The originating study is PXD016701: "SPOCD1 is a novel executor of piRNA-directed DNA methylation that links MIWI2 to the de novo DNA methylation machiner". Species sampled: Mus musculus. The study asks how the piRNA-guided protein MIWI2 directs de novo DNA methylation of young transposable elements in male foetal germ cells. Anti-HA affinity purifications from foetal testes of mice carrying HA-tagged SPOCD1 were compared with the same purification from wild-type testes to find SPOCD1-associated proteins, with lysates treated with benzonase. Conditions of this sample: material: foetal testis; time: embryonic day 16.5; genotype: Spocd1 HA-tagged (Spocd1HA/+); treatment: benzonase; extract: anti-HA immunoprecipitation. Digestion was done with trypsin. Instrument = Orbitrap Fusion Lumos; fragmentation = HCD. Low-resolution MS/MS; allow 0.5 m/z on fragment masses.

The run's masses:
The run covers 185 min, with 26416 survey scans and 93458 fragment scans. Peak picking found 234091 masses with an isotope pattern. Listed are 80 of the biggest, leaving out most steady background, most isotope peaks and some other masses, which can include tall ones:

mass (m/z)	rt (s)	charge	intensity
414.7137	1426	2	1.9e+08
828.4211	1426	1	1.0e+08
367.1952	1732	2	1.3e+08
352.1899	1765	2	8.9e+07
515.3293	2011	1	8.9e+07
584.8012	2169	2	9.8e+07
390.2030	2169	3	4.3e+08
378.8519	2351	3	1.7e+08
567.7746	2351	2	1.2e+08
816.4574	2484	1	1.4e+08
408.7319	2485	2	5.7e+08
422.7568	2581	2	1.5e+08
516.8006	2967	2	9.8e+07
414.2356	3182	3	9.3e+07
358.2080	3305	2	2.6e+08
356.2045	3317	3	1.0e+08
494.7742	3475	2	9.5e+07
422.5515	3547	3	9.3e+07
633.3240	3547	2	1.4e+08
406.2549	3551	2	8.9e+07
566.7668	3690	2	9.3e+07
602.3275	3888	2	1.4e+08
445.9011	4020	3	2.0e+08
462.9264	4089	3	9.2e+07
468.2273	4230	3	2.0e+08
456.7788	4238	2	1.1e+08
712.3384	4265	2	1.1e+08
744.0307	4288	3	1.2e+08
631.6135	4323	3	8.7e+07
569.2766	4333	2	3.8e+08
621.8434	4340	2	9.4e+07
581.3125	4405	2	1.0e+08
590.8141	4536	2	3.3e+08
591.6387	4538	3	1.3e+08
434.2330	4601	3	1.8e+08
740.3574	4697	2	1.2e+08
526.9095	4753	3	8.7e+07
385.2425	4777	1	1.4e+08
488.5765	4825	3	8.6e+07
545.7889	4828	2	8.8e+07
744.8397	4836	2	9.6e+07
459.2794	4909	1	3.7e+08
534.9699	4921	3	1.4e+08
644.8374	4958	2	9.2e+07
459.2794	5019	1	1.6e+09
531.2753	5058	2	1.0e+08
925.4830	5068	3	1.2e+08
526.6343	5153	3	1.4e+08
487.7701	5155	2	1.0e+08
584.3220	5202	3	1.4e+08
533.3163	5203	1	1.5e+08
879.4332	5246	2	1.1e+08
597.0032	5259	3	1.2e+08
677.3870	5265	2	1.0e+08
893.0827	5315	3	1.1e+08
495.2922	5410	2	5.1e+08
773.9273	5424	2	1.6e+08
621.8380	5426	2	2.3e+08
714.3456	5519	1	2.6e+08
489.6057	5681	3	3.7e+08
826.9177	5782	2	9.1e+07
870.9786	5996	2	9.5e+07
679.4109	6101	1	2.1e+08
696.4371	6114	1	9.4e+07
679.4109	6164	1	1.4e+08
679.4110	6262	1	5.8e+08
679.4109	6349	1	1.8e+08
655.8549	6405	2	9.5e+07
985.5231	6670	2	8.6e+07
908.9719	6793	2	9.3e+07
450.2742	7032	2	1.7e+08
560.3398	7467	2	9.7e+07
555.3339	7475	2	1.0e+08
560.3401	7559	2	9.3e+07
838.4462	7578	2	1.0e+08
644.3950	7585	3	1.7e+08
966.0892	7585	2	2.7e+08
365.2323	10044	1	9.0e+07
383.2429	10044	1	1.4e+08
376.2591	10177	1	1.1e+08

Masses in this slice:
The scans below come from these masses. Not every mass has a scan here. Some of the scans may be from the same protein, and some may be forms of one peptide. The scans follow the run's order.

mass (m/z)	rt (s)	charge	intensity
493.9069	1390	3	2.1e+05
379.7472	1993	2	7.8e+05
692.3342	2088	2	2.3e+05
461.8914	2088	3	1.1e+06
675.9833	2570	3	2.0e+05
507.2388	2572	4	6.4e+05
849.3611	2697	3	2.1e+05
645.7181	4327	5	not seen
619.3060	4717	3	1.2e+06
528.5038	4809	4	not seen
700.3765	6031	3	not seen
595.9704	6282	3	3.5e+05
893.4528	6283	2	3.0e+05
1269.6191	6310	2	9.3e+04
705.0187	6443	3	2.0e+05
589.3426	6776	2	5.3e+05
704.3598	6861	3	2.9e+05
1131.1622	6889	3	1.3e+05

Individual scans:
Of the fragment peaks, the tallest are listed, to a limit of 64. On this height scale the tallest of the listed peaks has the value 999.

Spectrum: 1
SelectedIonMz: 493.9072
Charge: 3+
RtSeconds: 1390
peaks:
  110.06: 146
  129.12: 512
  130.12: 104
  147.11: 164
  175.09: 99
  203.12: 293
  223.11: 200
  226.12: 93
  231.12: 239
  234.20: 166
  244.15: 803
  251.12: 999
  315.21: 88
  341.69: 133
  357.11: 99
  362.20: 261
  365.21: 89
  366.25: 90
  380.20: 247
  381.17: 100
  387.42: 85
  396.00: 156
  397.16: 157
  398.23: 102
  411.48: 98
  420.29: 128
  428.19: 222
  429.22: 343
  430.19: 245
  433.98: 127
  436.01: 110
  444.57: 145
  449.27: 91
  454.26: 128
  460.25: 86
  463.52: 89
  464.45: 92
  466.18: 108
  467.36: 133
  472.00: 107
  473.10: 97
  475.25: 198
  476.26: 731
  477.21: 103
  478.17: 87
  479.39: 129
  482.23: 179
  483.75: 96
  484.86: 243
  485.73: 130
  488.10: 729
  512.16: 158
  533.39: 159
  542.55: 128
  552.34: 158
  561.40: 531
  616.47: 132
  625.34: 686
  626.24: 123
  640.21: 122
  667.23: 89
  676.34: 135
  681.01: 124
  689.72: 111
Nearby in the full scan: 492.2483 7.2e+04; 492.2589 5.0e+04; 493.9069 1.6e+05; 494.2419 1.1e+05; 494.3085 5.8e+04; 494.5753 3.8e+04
Best hit: TEKHESQKDYSK
Confidence: very strong
Protein: Src substrate cortactin (Cttn, Q60598)
Assignments:
ion	m/z
y1 +K	147.11
y2 +S	234.20
y3 +Y	397.16
y4 +D	512.16
y7^2 +SQK	428.19
y9^2 +HE	561.40
b2 +TE	231.12
b8^2	484.86
b9^2 +D	542.55
y1-H2O	129.12
y3-NH3	380.20
a2	203.12
b5 or y10^2	625.34
prec-H2O^3	488.10
immonium H	110.06

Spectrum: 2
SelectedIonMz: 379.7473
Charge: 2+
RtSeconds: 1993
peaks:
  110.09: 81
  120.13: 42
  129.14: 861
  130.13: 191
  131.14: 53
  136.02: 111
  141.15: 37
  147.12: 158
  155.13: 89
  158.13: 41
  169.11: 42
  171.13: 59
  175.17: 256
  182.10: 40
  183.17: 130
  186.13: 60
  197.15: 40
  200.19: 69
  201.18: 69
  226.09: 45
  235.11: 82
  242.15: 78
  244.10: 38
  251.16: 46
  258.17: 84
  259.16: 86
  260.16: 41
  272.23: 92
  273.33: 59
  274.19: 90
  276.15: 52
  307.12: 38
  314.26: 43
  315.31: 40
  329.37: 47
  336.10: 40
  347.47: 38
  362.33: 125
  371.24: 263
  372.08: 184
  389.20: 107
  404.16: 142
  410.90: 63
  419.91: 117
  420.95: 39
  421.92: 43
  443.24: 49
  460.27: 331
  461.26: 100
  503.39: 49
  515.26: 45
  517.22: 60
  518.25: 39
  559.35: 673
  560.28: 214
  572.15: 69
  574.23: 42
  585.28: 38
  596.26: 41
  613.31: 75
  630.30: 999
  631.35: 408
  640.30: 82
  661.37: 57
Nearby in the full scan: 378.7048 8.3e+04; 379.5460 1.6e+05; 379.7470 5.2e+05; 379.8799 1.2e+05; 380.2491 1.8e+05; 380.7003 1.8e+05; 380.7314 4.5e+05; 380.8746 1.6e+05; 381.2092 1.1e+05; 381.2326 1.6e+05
Best hit: KAVALTR
Confidence: very strong
Protein: 1-phosphatidylinositol 4,5-bisphosphate phosphodiesterase beta-3 (Plcb3, P51432)
Assignments:
ion	m/z
y1 +R	175.17
y2 +T	276.15
y3 +L	389.20
y4 +A	460.27
y5 +V	559.35
y6 +A	630.30
b2 +KA	200.19
y1-NH3	158.13
y2-H2O	258.17
y2-NH3	259.16
y4-NH3	443.24
y6-NH3	613.31
b2-H2O	182.10
b2-NH3	183.17
y4 13C	461.26
y5 13C	560.28
y6 13C	631.35

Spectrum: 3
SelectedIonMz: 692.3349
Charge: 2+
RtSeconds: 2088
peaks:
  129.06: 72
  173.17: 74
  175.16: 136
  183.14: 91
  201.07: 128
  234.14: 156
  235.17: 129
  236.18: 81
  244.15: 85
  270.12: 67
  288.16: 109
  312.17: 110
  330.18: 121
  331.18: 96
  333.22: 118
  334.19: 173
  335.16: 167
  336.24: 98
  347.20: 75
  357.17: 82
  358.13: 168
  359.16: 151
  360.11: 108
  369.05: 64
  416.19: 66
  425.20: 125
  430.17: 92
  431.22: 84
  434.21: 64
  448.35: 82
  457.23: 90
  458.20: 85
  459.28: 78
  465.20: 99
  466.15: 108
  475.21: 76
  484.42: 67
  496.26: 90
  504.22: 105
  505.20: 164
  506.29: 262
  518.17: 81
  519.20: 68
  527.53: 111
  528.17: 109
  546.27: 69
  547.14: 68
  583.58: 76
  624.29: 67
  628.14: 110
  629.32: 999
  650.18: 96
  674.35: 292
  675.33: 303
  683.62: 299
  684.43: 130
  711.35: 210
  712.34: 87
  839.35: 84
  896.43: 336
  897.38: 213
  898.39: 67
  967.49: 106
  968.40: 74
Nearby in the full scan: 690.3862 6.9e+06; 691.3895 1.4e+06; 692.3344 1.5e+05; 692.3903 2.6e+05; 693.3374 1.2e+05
Best hit: EAESAGQSQAHLR
Confidence: very strong
Protein: Inactive serine protease 35 (Prss35, Q8C0F9)
Assignments:
ion	m/z
y1 +R	175.16
y2 +L	288.16
y3 +H	425.20
y4 +A	496.26
y5 +Q	624.29
y6 +S	711.35
y7 +Q	839.35
y8 +G	896.43
y9 +A	967.49
y9^2	484.42
b2 +EA	201.07
b3 +E	330.18
y2-H2O	270.12
y6-H2O^2	347.20
y9-H2O^2	475.21
b2-H2O	183.14
b3-H2O	312.17
a2	173.17
y6 13C	712.34
y8 13C	897.38
y9 13C	968.40

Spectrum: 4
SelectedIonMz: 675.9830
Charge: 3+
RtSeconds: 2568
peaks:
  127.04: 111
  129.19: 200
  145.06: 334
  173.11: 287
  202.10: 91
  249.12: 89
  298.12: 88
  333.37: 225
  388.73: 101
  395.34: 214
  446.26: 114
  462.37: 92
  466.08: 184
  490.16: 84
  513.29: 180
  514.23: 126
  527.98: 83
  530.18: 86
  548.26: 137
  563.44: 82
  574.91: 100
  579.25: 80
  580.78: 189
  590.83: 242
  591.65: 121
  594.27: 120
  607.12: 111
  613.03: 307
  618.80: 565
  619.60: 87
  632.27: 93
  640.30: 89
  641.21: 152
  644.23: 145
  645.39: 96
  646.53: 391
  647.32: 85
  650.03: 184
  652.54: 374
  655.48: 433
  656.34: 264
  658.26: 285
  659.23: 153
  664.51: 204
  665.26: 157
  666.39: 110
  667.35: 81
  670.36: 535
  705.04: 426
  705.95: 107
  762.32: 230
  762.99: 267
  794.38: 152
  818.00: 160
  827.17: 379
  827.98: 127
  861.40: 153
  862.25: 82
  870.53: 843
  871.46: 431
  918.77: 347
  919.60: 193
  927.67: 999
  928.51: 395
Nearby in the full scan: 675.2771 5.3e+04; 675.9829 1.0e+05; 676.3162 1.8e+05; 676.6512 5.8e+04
Best hit: ATNSEDVKEEEEAKQYR
Confidence: very strong
Protein: 1-phosphatidylinositol 4,5-bisphosphate phosphodiesterase beta-3 (Plcb3, P51432)
Assignments:
ion	m/z
y3 +QYR	466.08
y4 +K	594.27
y5 +A	665.26
y5^2	333.37
y6 +E	794.38
y7^2 +E	462.37
y10^2 +KEE	655.48
y11^2 +V	705.04
y12^2 +D	762.32
y13^2 +E	827.17
y14^2 +S	870.53
y15^2 +N	927.67
y15^3	618.80
y16^3 +T	652.54
b2 +AT	173.11
a2	145.06
prec-H2O^3	670.36

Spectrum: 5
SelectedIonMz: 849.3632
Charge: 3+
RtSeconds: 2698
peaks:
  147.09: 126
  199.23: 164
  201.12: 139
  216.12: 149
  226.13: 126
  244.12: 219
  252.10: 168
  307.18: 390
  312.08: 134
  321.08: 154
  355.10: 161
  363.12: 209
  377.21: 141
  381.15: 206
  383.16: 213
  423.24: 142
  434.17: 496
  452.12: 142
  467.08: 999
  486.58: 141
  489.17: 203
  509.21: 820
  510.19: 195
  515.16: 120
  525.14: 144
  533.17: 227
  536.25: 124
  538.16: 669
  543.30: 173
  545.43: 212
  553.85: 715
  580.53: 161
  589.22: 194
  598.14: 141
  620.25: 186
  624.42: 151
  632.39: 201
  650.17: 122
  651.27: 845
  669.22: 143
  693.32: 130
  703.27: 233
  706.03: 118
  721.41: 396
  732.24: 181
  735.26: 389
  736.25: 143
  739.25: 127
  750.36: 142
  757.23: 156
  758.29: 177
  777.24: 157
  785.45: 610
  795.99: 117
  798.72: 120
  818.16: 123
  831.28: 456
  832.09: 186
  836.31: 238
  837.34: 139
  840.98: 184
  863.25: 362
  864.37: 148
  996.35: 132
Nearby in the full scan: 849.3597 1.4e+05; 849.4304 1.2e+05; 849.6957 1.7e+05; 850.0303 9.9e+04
Best hit: NHEQPEQNEASQASC[Carbamidomethyl]DTSVGTEK
Confidence: very strong
Protein: Inactive serine/threonine-protein kinase TEX14 (Tex14, Q7M6U3)
Assignments:
ion	m/z
y1 +K	147.09
y3 +TE	377.21
y4 +G	434.17
y5 +V	533.17
y6 +S	620.25
y7 +T	721.41
y8 +D	836.31
y9 +C[Carbamidomethyl]	996.35
y15^2	785.45
b2 +NH	252.10
b3 +E	381.15
b4 +Q	509.21
b6 +PE	735.26
b7 +Q	863.25
b8^2 +N	489.17
b9^2 +E	553.85
b13^2	732.24
y7-H2O	703.27
b3-H2O	363.12
b5-NH3 or b10^2	589.22
b4 13C	510.19
b6 13C	736.25
y8 13C	837.34
b7 13C	864.37

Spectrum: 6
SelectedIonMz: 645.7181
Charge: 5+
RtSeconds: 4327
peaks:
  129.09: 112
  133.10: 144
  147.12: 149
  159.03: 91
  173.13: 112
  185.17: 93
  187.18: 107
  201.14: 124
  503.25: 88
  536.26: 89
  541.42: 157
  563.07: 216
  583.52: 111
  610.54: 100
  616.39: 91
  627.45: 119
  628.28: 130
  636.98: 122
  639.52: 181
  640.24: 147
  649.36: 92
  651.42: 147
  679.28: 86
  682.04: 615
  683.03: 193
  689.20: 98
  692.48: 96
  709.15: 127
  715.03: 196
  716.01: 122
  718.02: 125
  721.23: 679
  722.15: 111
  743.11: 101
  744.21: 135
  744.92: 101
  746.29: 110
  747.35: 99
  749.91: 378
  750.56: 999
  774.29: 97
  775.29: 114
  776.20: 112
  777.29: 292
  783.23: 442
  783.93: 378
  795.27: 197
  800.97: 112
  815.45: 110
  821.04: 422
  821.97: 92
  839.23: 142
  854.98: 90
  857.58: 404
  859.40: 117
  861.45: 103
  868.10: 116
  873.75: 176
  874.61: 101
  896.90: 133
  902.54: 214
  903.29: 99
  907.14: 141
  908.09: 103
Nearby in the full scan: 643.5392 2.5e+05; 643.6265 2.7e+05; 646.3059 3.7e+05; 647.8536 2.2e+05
Best hit: LSTGC[Carbamidomethyl]SGTLVSPNHVLTAAHC[Carbamidomethyl]VHDGKDYVK as its M+1 isotope
Confidence: very strong
Protein: Inactive serine protease 35 (Prss35, Q8C0F9)
Assignments:
ion	m/z
y1 +K	147.12
y15^2	857.58
y16^2 +V	907.14
y19^3 +PNH	721.23
y21^3 +VS	783.23
y22^3 +L	821.04
b2 +LS	201.14
y1-H2O	129.09
b8-H2O	746.29
b9-H2O	859.40
a2	173.13
y14^2 or b23^3	800.97

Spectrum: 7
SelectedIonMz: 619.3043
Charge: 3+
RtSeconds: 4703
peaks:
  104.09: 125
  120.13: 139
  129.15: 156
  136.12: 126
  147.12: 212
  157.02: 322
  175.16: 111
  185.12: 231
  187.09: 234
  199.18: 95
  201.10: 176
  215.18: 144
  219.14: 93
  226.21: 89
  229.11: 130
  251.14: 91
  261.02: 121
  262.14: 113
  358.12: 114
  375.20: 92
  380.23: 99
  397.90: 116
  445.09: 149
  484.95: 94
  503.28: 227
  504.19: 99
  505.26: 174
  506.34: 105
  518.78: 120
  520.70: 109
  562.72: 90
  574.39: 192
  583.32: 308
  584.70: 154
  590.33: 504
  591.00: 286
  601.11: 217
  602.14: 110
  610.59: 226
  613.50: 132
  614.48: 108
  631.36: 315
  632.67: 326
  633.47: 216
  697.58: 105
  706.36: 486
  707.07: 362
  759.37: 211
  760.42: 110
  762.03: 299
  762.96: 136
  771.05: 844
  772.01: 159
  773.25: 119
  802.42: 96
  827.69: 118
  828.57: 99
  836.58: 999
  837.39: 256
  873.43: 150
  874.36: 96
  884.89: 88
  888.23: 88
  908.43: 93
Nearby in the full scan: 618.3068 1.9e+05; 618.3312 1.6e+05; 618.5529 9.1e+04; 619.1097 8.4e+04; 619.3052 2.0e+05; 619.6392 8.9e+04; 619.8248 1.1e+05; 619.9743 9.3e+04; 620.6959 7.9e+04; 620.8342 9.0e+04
Best hit: SPMEFVEYNKQQLSR
Confidence: very strong
Protein: 1-phosphatidylinositol 4,5-bisphosphate phosphodiesterase beta-3 (Plcb3, P51432)
Assignments:
ion	m/z
y1 +R	175.16
y3 +LS	375.20
y4 +Q	503.28
y5 +Q	631.36
y6 +K	759.37
y7 +N	873.43
y8^2 +Y	518.78
y9^2 +E	583.32
y10^2 +V	632.67
y11^2 +F	706.36
y12^2 +E	771.05
y13^2 +M	836.58
y14^2 +P	884.89
y14^3	590.33
b2 +SP	185.12
b4 +ME	445.09
a2 or y1-H2O	157.02
immonium M	104.09
immonium F	120.13
immonium Y	136.12
y4 13C	504.19
y6 13C	760.42
y7 13C	874.36

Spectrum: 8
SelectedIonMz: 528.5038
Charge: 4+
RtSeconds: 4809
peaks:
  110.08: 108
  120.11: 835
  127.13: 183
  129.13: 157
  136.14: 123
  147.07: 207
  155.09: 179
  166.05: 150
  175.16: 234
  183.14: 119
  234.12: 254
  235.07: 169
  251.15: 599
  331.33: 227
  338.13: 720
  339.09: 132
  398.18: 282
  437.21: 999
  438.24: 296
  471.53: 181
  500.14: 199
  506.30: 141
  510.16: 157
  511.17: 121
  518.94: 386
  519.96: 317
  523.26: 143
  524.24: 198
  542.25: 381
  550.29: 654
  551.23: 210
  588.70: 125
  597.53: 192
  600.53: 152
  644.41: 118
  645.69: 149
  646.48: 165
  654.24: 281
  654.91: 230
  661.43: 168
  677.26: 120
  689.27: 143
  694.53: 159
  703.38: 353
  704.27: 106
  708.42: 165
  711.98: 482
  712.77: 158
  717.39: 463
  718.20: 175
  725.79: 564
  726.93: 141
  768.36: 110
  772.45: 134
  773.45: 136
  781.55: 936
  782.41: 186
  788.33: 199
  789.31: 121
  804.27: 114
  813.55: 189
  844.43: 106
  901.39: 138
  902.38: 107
Best hit: IHFSGFDNDRDEQLVYR
Confidence: very strong
Protein: Inactive serine protease 35 (Prss35, Q8C0F9)
Assignments:
ion	m/z
y1 +R	175.16
y2 +Y	338.13
y3 +V	437.21
y4 +L	550.29
y9^2	597.53
y10^2 +N	654.24
y11^2 +D	711.98
b2 +IH	251.15
b3 +F	398.18
b5 +SG	542.25
b6 +F	689.27
b7 +D	804.27
b12^2	717.39
b13^2 +Q	781.55
b12-H2O^2	708.42
b13-H2O^2	772.45
immonium H	110.08
immonium F	120.11
immonium Y	136.14
y3 13C	438.24
y4 13C	551.23

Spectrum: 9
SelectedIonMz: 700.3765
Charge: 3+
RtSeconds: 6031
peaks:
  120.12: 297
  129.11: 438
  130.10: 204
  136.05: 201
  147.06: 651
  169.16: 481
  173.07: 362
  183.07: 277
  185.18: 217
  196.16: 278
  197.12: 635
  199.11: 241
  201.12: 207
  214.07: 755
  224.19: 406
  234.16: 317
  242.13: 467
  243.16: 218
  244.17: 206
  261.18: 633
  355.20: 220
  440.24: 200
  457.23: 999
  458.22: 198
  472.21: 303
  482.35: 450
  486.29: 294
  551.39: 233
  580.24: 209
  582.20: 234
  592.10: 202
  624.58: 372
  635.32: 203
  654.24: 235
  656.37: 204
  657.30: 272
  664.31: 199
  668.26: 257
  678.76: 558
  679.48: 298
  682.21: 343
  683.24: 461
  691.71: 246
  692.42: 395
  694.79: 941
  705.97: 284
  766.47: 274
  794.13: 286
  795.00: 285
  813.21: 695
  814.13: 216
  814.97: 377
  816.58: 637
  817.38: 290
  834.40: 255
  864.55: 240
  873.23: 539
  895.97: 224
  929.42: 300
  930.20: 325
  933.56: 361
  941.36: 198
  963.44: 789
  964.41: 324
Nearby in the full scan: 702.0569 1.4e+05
Best hit: no reliable match

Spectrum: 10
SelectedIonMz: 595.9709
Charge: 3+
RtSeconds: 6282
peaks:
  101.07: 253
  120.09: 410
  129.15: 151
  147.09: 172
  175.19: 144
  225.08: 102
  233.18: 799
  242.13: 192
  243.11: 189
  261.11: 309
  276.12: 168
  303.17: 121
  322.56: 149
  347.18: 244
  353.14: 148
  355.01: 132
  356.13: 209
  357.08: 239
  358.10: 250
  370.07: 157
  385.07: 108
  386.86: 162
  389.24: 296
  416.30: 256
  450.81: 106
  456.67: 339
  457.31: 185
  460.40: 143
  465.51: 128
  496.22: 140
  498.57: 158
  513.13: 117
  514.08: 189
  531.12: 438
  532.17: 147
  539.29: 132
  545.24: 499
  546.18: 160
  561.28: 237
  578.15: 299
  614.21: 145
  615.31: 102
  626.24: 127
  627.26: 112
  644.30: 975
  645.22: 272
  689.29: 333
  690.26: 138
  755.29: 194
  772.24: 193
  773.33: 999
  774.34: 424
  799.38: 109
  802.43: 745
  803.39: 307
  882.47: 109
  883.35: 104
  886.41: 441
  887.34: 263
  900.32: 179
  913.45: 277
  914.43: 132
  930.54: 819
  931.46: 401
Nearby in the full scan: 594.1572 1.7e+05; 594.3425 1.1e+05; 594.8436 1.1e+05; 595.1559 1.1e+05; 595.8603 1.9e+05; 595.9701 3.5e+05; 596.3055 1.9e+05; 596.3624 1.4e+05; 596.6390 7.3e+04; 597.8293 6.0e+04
Best hit: QGDTELQQLEVELQR
Confidence: very strong
Protein: Kinetochore protein Spc24 (Spc24, Q9D083)
Assignments:
ion	m/z
y1 +R	175.19
y2 +Q	303.17
y3 +L	416.30
y4 +E	545.24
y5 +V	644.30
y6 +E	773.33
y7 +L	886.41
b5	531.12
b7 +LQ	772.24
b7^2	386.86
b8 +Q	900.32
b8^2	450.81
b4-NH3	385.07
b5-H2O	513.13
b5-NH3	514.08
a1	101.07
b6-H2O or y5-H2O	626.24
y6-H2O or b7-NH3	755.29
b5 13C	532.17
y4 13C	546.18
y5 13C	645.22
y6 13C	774.34
y7 13C	887.34

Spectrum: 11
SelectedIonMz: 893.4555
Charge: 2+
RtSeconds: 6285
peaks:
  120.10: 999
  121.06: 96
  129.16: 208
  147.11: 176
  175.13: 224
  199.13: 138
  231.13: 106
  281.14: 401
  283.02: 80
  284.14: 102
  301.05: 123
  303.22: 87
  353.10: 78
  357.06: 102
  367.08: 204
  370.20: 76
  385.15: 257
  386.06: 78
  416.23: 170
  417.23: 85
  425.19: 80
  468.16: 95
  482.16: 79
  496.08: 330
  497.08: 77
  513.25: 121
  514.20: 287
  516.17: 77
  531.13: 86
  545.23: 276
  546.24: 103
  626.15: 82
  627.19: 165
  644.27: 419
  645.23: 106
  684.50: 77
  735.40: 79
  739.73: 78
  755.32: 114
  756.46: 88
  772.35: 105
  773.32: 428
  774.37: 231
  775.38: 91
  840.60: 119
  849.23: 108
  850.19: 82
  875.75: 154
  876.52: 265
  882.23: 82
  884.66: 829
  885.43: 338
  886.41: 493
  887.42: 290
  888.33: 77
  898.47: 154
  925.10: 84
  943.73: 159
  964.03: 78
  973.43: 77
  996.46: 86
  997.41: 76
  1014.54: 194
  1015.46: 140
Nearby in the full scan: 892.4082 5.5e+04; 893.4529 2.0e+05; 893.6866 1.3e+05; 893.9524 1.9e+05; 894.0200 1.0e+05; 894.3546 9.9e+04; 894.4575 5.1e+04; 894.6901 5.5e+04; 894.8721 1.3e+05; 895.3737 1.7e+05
The same neutral mass as scan 10, at another charge and at about the same time. Recurring here: that scan's b5, b7, y1, y2, y3, y4, y6 and y7.
Best hit: QGDTELQQLEVELQR
Confidence: very strong
Protein: Kinetochore protein Spc24 (Spc24, Q9D083)
Assignments:
ion	m/z
y1 +R	175.13
y2 +Q	303.22
y3 +L	416.23
y4 +E	545.23
y6 +EV	773.32
y7 +L	886.41
y8 +Q	1014.54
b3 +QGD	301.05
b5 +TE	531.13
b7 +LQ	772.35
b3-H2O	283.02
b4-NH3	385.15
b5-NH3	514.20
b6-H2O	626.15
b6-NH3	627.19
b6 or y5	644.27
b7-NH3 or y6-H2O	755.32
b9-NH3 or y8-H2O	996.46
prec-H2O^2	884.66
b4-NH3 13C	386.06
y4 13C	546.24
y6 13C	774.37
y7 13C	887.42
y8 13C	1015.46

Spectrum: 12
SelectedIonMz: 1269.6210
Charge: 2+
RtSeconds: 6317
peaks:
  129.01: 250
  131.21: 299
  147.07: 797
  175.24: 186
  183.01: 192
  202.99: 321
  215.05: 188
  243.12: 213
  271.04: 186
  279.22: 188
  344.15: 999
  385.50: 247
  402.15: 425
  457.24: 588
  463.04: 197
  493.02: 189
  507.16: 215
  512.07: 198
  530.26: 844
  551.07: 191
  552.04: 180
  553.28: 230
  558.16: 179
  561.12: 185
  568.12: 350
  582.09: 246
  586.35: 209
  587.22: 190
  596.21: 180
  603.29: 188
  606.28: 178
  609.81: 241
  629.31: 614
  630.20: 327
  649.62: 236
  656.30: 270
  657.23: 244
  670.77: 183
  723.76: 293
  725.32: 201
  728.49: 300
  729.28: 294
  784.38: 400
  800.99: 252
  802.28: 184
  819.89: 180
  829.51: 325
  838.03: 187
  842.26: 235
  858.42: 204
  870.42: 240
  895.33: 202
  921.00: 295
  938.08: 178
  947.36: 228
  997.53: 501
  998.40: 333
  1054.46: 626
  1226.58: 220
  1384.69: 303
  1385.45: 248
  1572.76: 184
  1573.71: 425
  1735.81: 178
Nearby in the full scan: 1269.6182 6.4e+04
Best hit: TNQLEDTYGMSAATGPATVVQNLR as its M+1 isotope
Confidence: very strong
Protein: Inter-alpha-trypsin inhibitor heavy chain H5 (Itih5, Q8BJD1)
Assignments:
ion	m/z
y1 +R	175.24
y3 +NL	402.15
y4 +Q	530.26
y5 +V	629.31
y6 +V	728.49
y7 +T	829.51
y9 +PA	997.53
y10 +G	1054.46
y12 +AT	1226.58
y13^2 +A	649.62
y14 +S	1384.69
y16 +GM	1572.76
y17 +Y	1735.81
b3 +TNQ	344.15
b4 +L	457.24
b5 +E	586.35
b7 +DT	802.28
y2-NH3	271.04
b7-H2O	784.38
b8-H2O	947.36
a5	558.16
y5 13C	630.20
y9 13C	998.40

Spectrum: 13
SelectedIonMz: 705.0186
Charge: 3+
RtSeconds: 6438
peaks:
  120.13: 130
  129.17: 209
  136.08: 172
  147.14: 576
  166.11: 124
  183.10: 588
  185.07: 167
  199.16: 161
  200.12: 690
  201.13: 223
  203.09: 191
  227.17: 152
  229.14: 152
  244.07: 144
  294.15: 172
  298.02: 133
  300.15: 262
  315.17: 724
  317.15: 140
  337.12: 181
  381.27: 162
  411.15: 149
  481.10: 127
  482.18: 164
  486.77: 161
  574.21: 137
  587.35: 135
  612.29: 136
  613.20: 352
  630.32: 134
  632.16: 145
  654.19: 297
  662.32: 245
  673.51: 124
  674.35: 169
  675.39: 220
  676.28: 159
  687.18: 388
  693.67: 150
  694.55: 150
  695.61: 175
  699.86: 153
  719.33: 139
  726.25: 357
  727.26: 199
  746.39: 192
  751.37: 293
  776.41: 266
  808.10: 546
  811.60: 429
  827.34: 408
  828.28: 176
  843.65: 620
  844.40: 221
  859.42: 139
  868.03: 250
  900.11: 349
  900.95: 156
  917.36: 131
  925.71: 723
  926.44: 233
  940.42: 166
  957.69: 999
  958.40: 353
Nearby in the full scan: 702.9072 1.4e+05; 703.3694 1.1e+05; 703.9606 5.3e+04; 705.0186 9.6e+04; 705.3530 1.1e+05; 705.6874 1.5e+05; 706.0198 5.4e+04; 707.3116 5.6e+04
Best hit: AQDLALNYHFLTPFTSM[Oxidation]K
Confidence: very strong
Protein: Inter-alpha-trypsin inhibitor heavy chain H5 (Itih5, Q8BJD1)
Assignments:
ion	m/z
y1 +K	147.14
y2 +M[Oxidation]	294.15
y3 +S	381.27
y4 +T	482.18
y6 +PF	726.25
y7 +T	827.34
y8 +L	940.42
y10^2 +HF	613.20
y12^2 +NY	751.37
y13^2 +L	808.10
y14^2 +A	843.65
y15^2 +L	900.11
y16^2 +D	957.69
b2 +AQ	200.12
b6	612.29
b10^2	587.35
b2-NH3	183.10
b4-NH3	411.15
b3 or y5^2	315.17
y11^2 or b12^2	694.55
immonium F	120.13
immonium Y	136.08
y6 13C	727.26
y7 13C	828.28

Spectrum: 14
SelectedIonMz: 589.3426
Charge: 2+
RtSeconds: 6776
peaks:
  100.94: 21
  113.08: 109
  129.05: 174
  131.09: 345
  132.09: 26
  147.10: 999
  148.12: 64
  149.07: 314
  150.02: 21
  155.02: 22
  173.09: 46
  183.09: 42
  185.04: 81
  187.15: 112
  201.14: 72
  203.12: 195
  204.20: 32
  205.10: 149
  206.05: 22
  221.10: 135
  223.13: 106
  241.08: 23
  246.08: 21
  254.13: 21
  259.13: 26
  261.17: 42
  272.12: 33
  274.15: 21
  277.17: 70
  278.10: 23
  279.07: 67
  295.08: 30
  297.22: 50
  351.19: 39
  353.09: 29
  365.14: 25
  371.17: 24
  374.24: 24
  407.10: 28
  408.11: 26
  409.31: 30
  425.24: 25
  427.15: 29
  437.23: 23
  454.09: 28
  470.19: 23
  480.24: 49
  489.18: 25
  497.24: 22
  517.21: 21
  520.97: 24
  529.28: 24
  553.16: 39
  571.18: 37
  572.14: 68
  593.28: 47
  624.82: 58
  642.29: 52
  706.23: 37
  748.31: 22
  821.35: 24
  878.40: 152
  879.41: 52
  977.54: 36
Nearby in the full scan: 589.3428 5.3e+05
Best hit: no peptide assigned

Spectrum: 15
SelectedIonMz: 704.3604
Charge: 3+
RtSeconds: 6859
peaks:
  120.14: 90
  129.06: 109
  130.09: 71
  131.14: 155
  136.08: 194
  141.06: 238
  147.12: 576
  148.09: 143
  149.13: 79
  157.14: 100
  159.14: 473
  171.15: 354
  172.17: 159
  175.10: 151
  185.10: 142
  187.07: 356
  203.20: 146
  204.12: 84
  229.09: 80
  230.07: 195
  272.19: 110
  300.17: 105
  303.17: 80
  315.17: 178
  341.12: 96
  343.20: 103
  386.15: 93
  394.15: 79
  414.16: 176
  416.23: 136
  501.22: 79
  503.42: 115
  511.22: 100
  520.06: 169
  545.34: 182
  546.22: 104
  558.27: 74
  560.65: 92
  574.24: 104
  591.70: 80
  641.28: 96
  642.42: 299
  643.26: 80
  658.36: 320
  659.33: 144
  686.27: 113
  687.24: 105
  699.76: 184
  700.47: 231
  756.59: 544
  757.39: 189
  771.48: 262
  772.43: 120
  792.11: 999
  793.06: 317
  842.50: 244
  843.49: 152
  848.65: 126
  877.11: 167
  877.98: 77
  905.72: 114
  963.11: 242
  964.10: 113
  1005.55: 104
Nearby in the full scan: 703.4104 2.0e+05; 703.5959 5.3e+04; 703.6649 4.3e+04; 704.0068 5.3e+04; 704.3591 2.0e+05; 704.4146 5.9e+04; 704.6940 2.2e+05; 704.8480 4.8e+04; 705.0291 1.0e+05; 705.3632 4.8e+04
Best hit: GEN[Deamidated]GGLALDYDYALLELKR
Confidence: strong
Protein: Inactive serine protease 35 (Prss35, Q8C0F9)
Assignments:
ion	m/z
y1 +R	175.10
y2 +K	303.17
y3 +L	416.23
y4 +E	545.34
y5 +L	658.36
y6 +L	771.48
y7 +A	842.50
y8 +Y	1005.55
y8^2	503.42
y11^2 +DYD	699.76
y12^2 +L	756.59
y13^2 +A	792.11
y15^2 +GL	877.11
y16^2 +G	905.72
y17^2 +N[Deamidated]	963.11
b2 +GE	187.07
b4-H2O	341.12
b6-H2O	511.22
a2	159.14
a6	501.22
y10^2 or y17^3	642.42
y14^2 or b16^2	848.65
immonium Y	136.08
y5 13C	659.33
y6 13C	772.43
y7 13C	843.49

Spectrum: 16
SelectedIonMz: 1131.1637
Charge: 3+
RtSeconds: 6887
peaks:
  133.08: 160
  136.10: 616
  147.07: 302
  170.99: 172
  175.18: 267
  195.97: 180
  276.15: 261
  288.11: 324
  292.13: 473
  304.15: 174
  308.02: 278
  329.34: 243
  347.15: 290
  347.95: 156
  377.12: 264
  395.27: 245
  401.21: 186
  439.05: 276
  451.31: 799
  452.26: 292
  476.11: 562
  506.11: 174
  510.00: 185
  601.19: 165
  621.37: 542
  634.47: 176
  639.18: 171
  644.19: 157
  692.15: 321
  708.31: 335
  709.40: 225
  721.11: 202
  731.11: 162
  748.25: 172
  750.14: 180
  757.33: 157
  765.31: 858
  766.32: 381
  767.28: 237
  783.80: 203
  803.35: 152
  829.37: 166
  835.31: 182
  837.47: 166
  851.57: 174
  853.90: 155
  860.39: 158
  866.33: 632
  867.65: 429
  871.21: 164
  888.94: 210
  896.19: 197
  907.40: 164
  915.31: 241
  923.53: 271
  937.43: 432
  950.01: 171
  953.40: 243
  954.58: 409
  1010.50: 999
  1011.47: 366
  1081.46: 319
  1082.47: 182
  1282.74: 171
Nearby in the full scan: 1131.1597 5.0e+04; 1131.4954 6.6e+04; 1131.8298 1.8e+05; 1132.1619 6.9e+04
Best hit: FC[Carbamidomethyl]SVSEESNDLLYQYC[Carbamidomethyl]DAEAGSTGSGIYLR
Confidence: strong
Protein: Inactive serine protease 35 (Prss35, Q8C0F9)
Assignments:
ion	m/z
y1 +R	175.18
y2 +L	288.11
y3 +Y	451.31
y5 +GI	621.37
y6 +S	708.31
y7 +G	765.31
y8 +T	866.33
y9 +S	953.40
y10 +G	1010.50
y11 +A	1081.46
y16^2	860.39
b2 +FC[Carbamidomethyl]	308.02
y17-H2O^2	915.31
b3-H2O	377.12
b4-H2O	476.11
b6-H2O	692.15
immonium Y	136.10
y3 13C	452.26
y7 13C	766.32
y10 13C	1011.47
y11 13C	1082.47

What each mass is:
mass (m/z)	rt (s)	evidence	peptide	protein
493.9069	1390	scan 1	TEKHESQKDYSK	Cttn
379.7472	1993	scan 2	KAVALTR	Plcb3
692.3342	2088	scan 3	EAESAGQSQAHLR	Prss35
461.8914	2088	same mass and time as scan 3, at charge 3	EAESAGQSQAHLR	Prss35
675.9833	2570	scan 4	ATNSEDVKEEEEAKQYR	Plcb3
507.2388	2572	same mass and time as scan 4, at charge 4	ATNSEDVKEEEEAKQYR	Plcb3
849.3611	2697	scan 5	NHEQPEQNEASQASC[Carbamidomethyl]DTSVGTEK	Tex14
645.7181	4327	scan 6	LSTGC[Carbamidomethyl]SGTLVSPNHVLTAAHC[Carbamidomethyl]VHDGKDYVK as its M+1 isotope	Prss35
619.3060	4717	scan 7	SPMEFVEYNKQQLSR	Plcb3
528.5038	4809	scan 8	IHFSGFDNDRDEQLVYR	Prss35
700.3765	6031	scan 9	unknown	-
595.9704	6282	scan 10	QGDTELQQLEVELQR	Spc24
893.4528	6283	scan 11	QGDTELQQLEVELQR	Spc24
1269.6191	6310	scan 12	TNQLEDTYGMSAATGPATVVQNLR as its M+1 isotope	Itih5
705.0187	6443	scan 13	AQDLALNYHFLTPFTSM[Oxidation]K	Itih5
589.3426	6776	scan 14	unknown	-
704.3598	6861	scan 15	GEN[Deamidated]GGLALDYDYALLELKR	Prss35
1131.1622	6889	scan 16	FC[Carbamidomethyl]SVSEESNDLLYQYC[Carbamidomethyl]DAEAGSTGSGIYLR	Prss35

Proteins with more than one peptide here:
- Scans 2, 4 and 7: 3 peptides of 1-phosphatidylinositol 4,5-bisphosphate phosphodiesterase beta-3 (Plcb3, P51432). These scans cover residues 633-647, 985-991 and 1016-1032 of its 1234 residues.
- Scans 3, 6, 8, 15 and 16: 5 peptides of Inactive serine protease 35 (Prss35, Q8C0F9). These scans cover residues 150-179, 209-221, 262-280 and 303-349 of its 409 residues.
- Scans 12 and 13: 2 peptides of Inter-alpha-trypsin inhibitor heavy chain H5 (Itih5, Q8BJD1). These scans cover residues 605-622 and 630-653 of its 952 residues.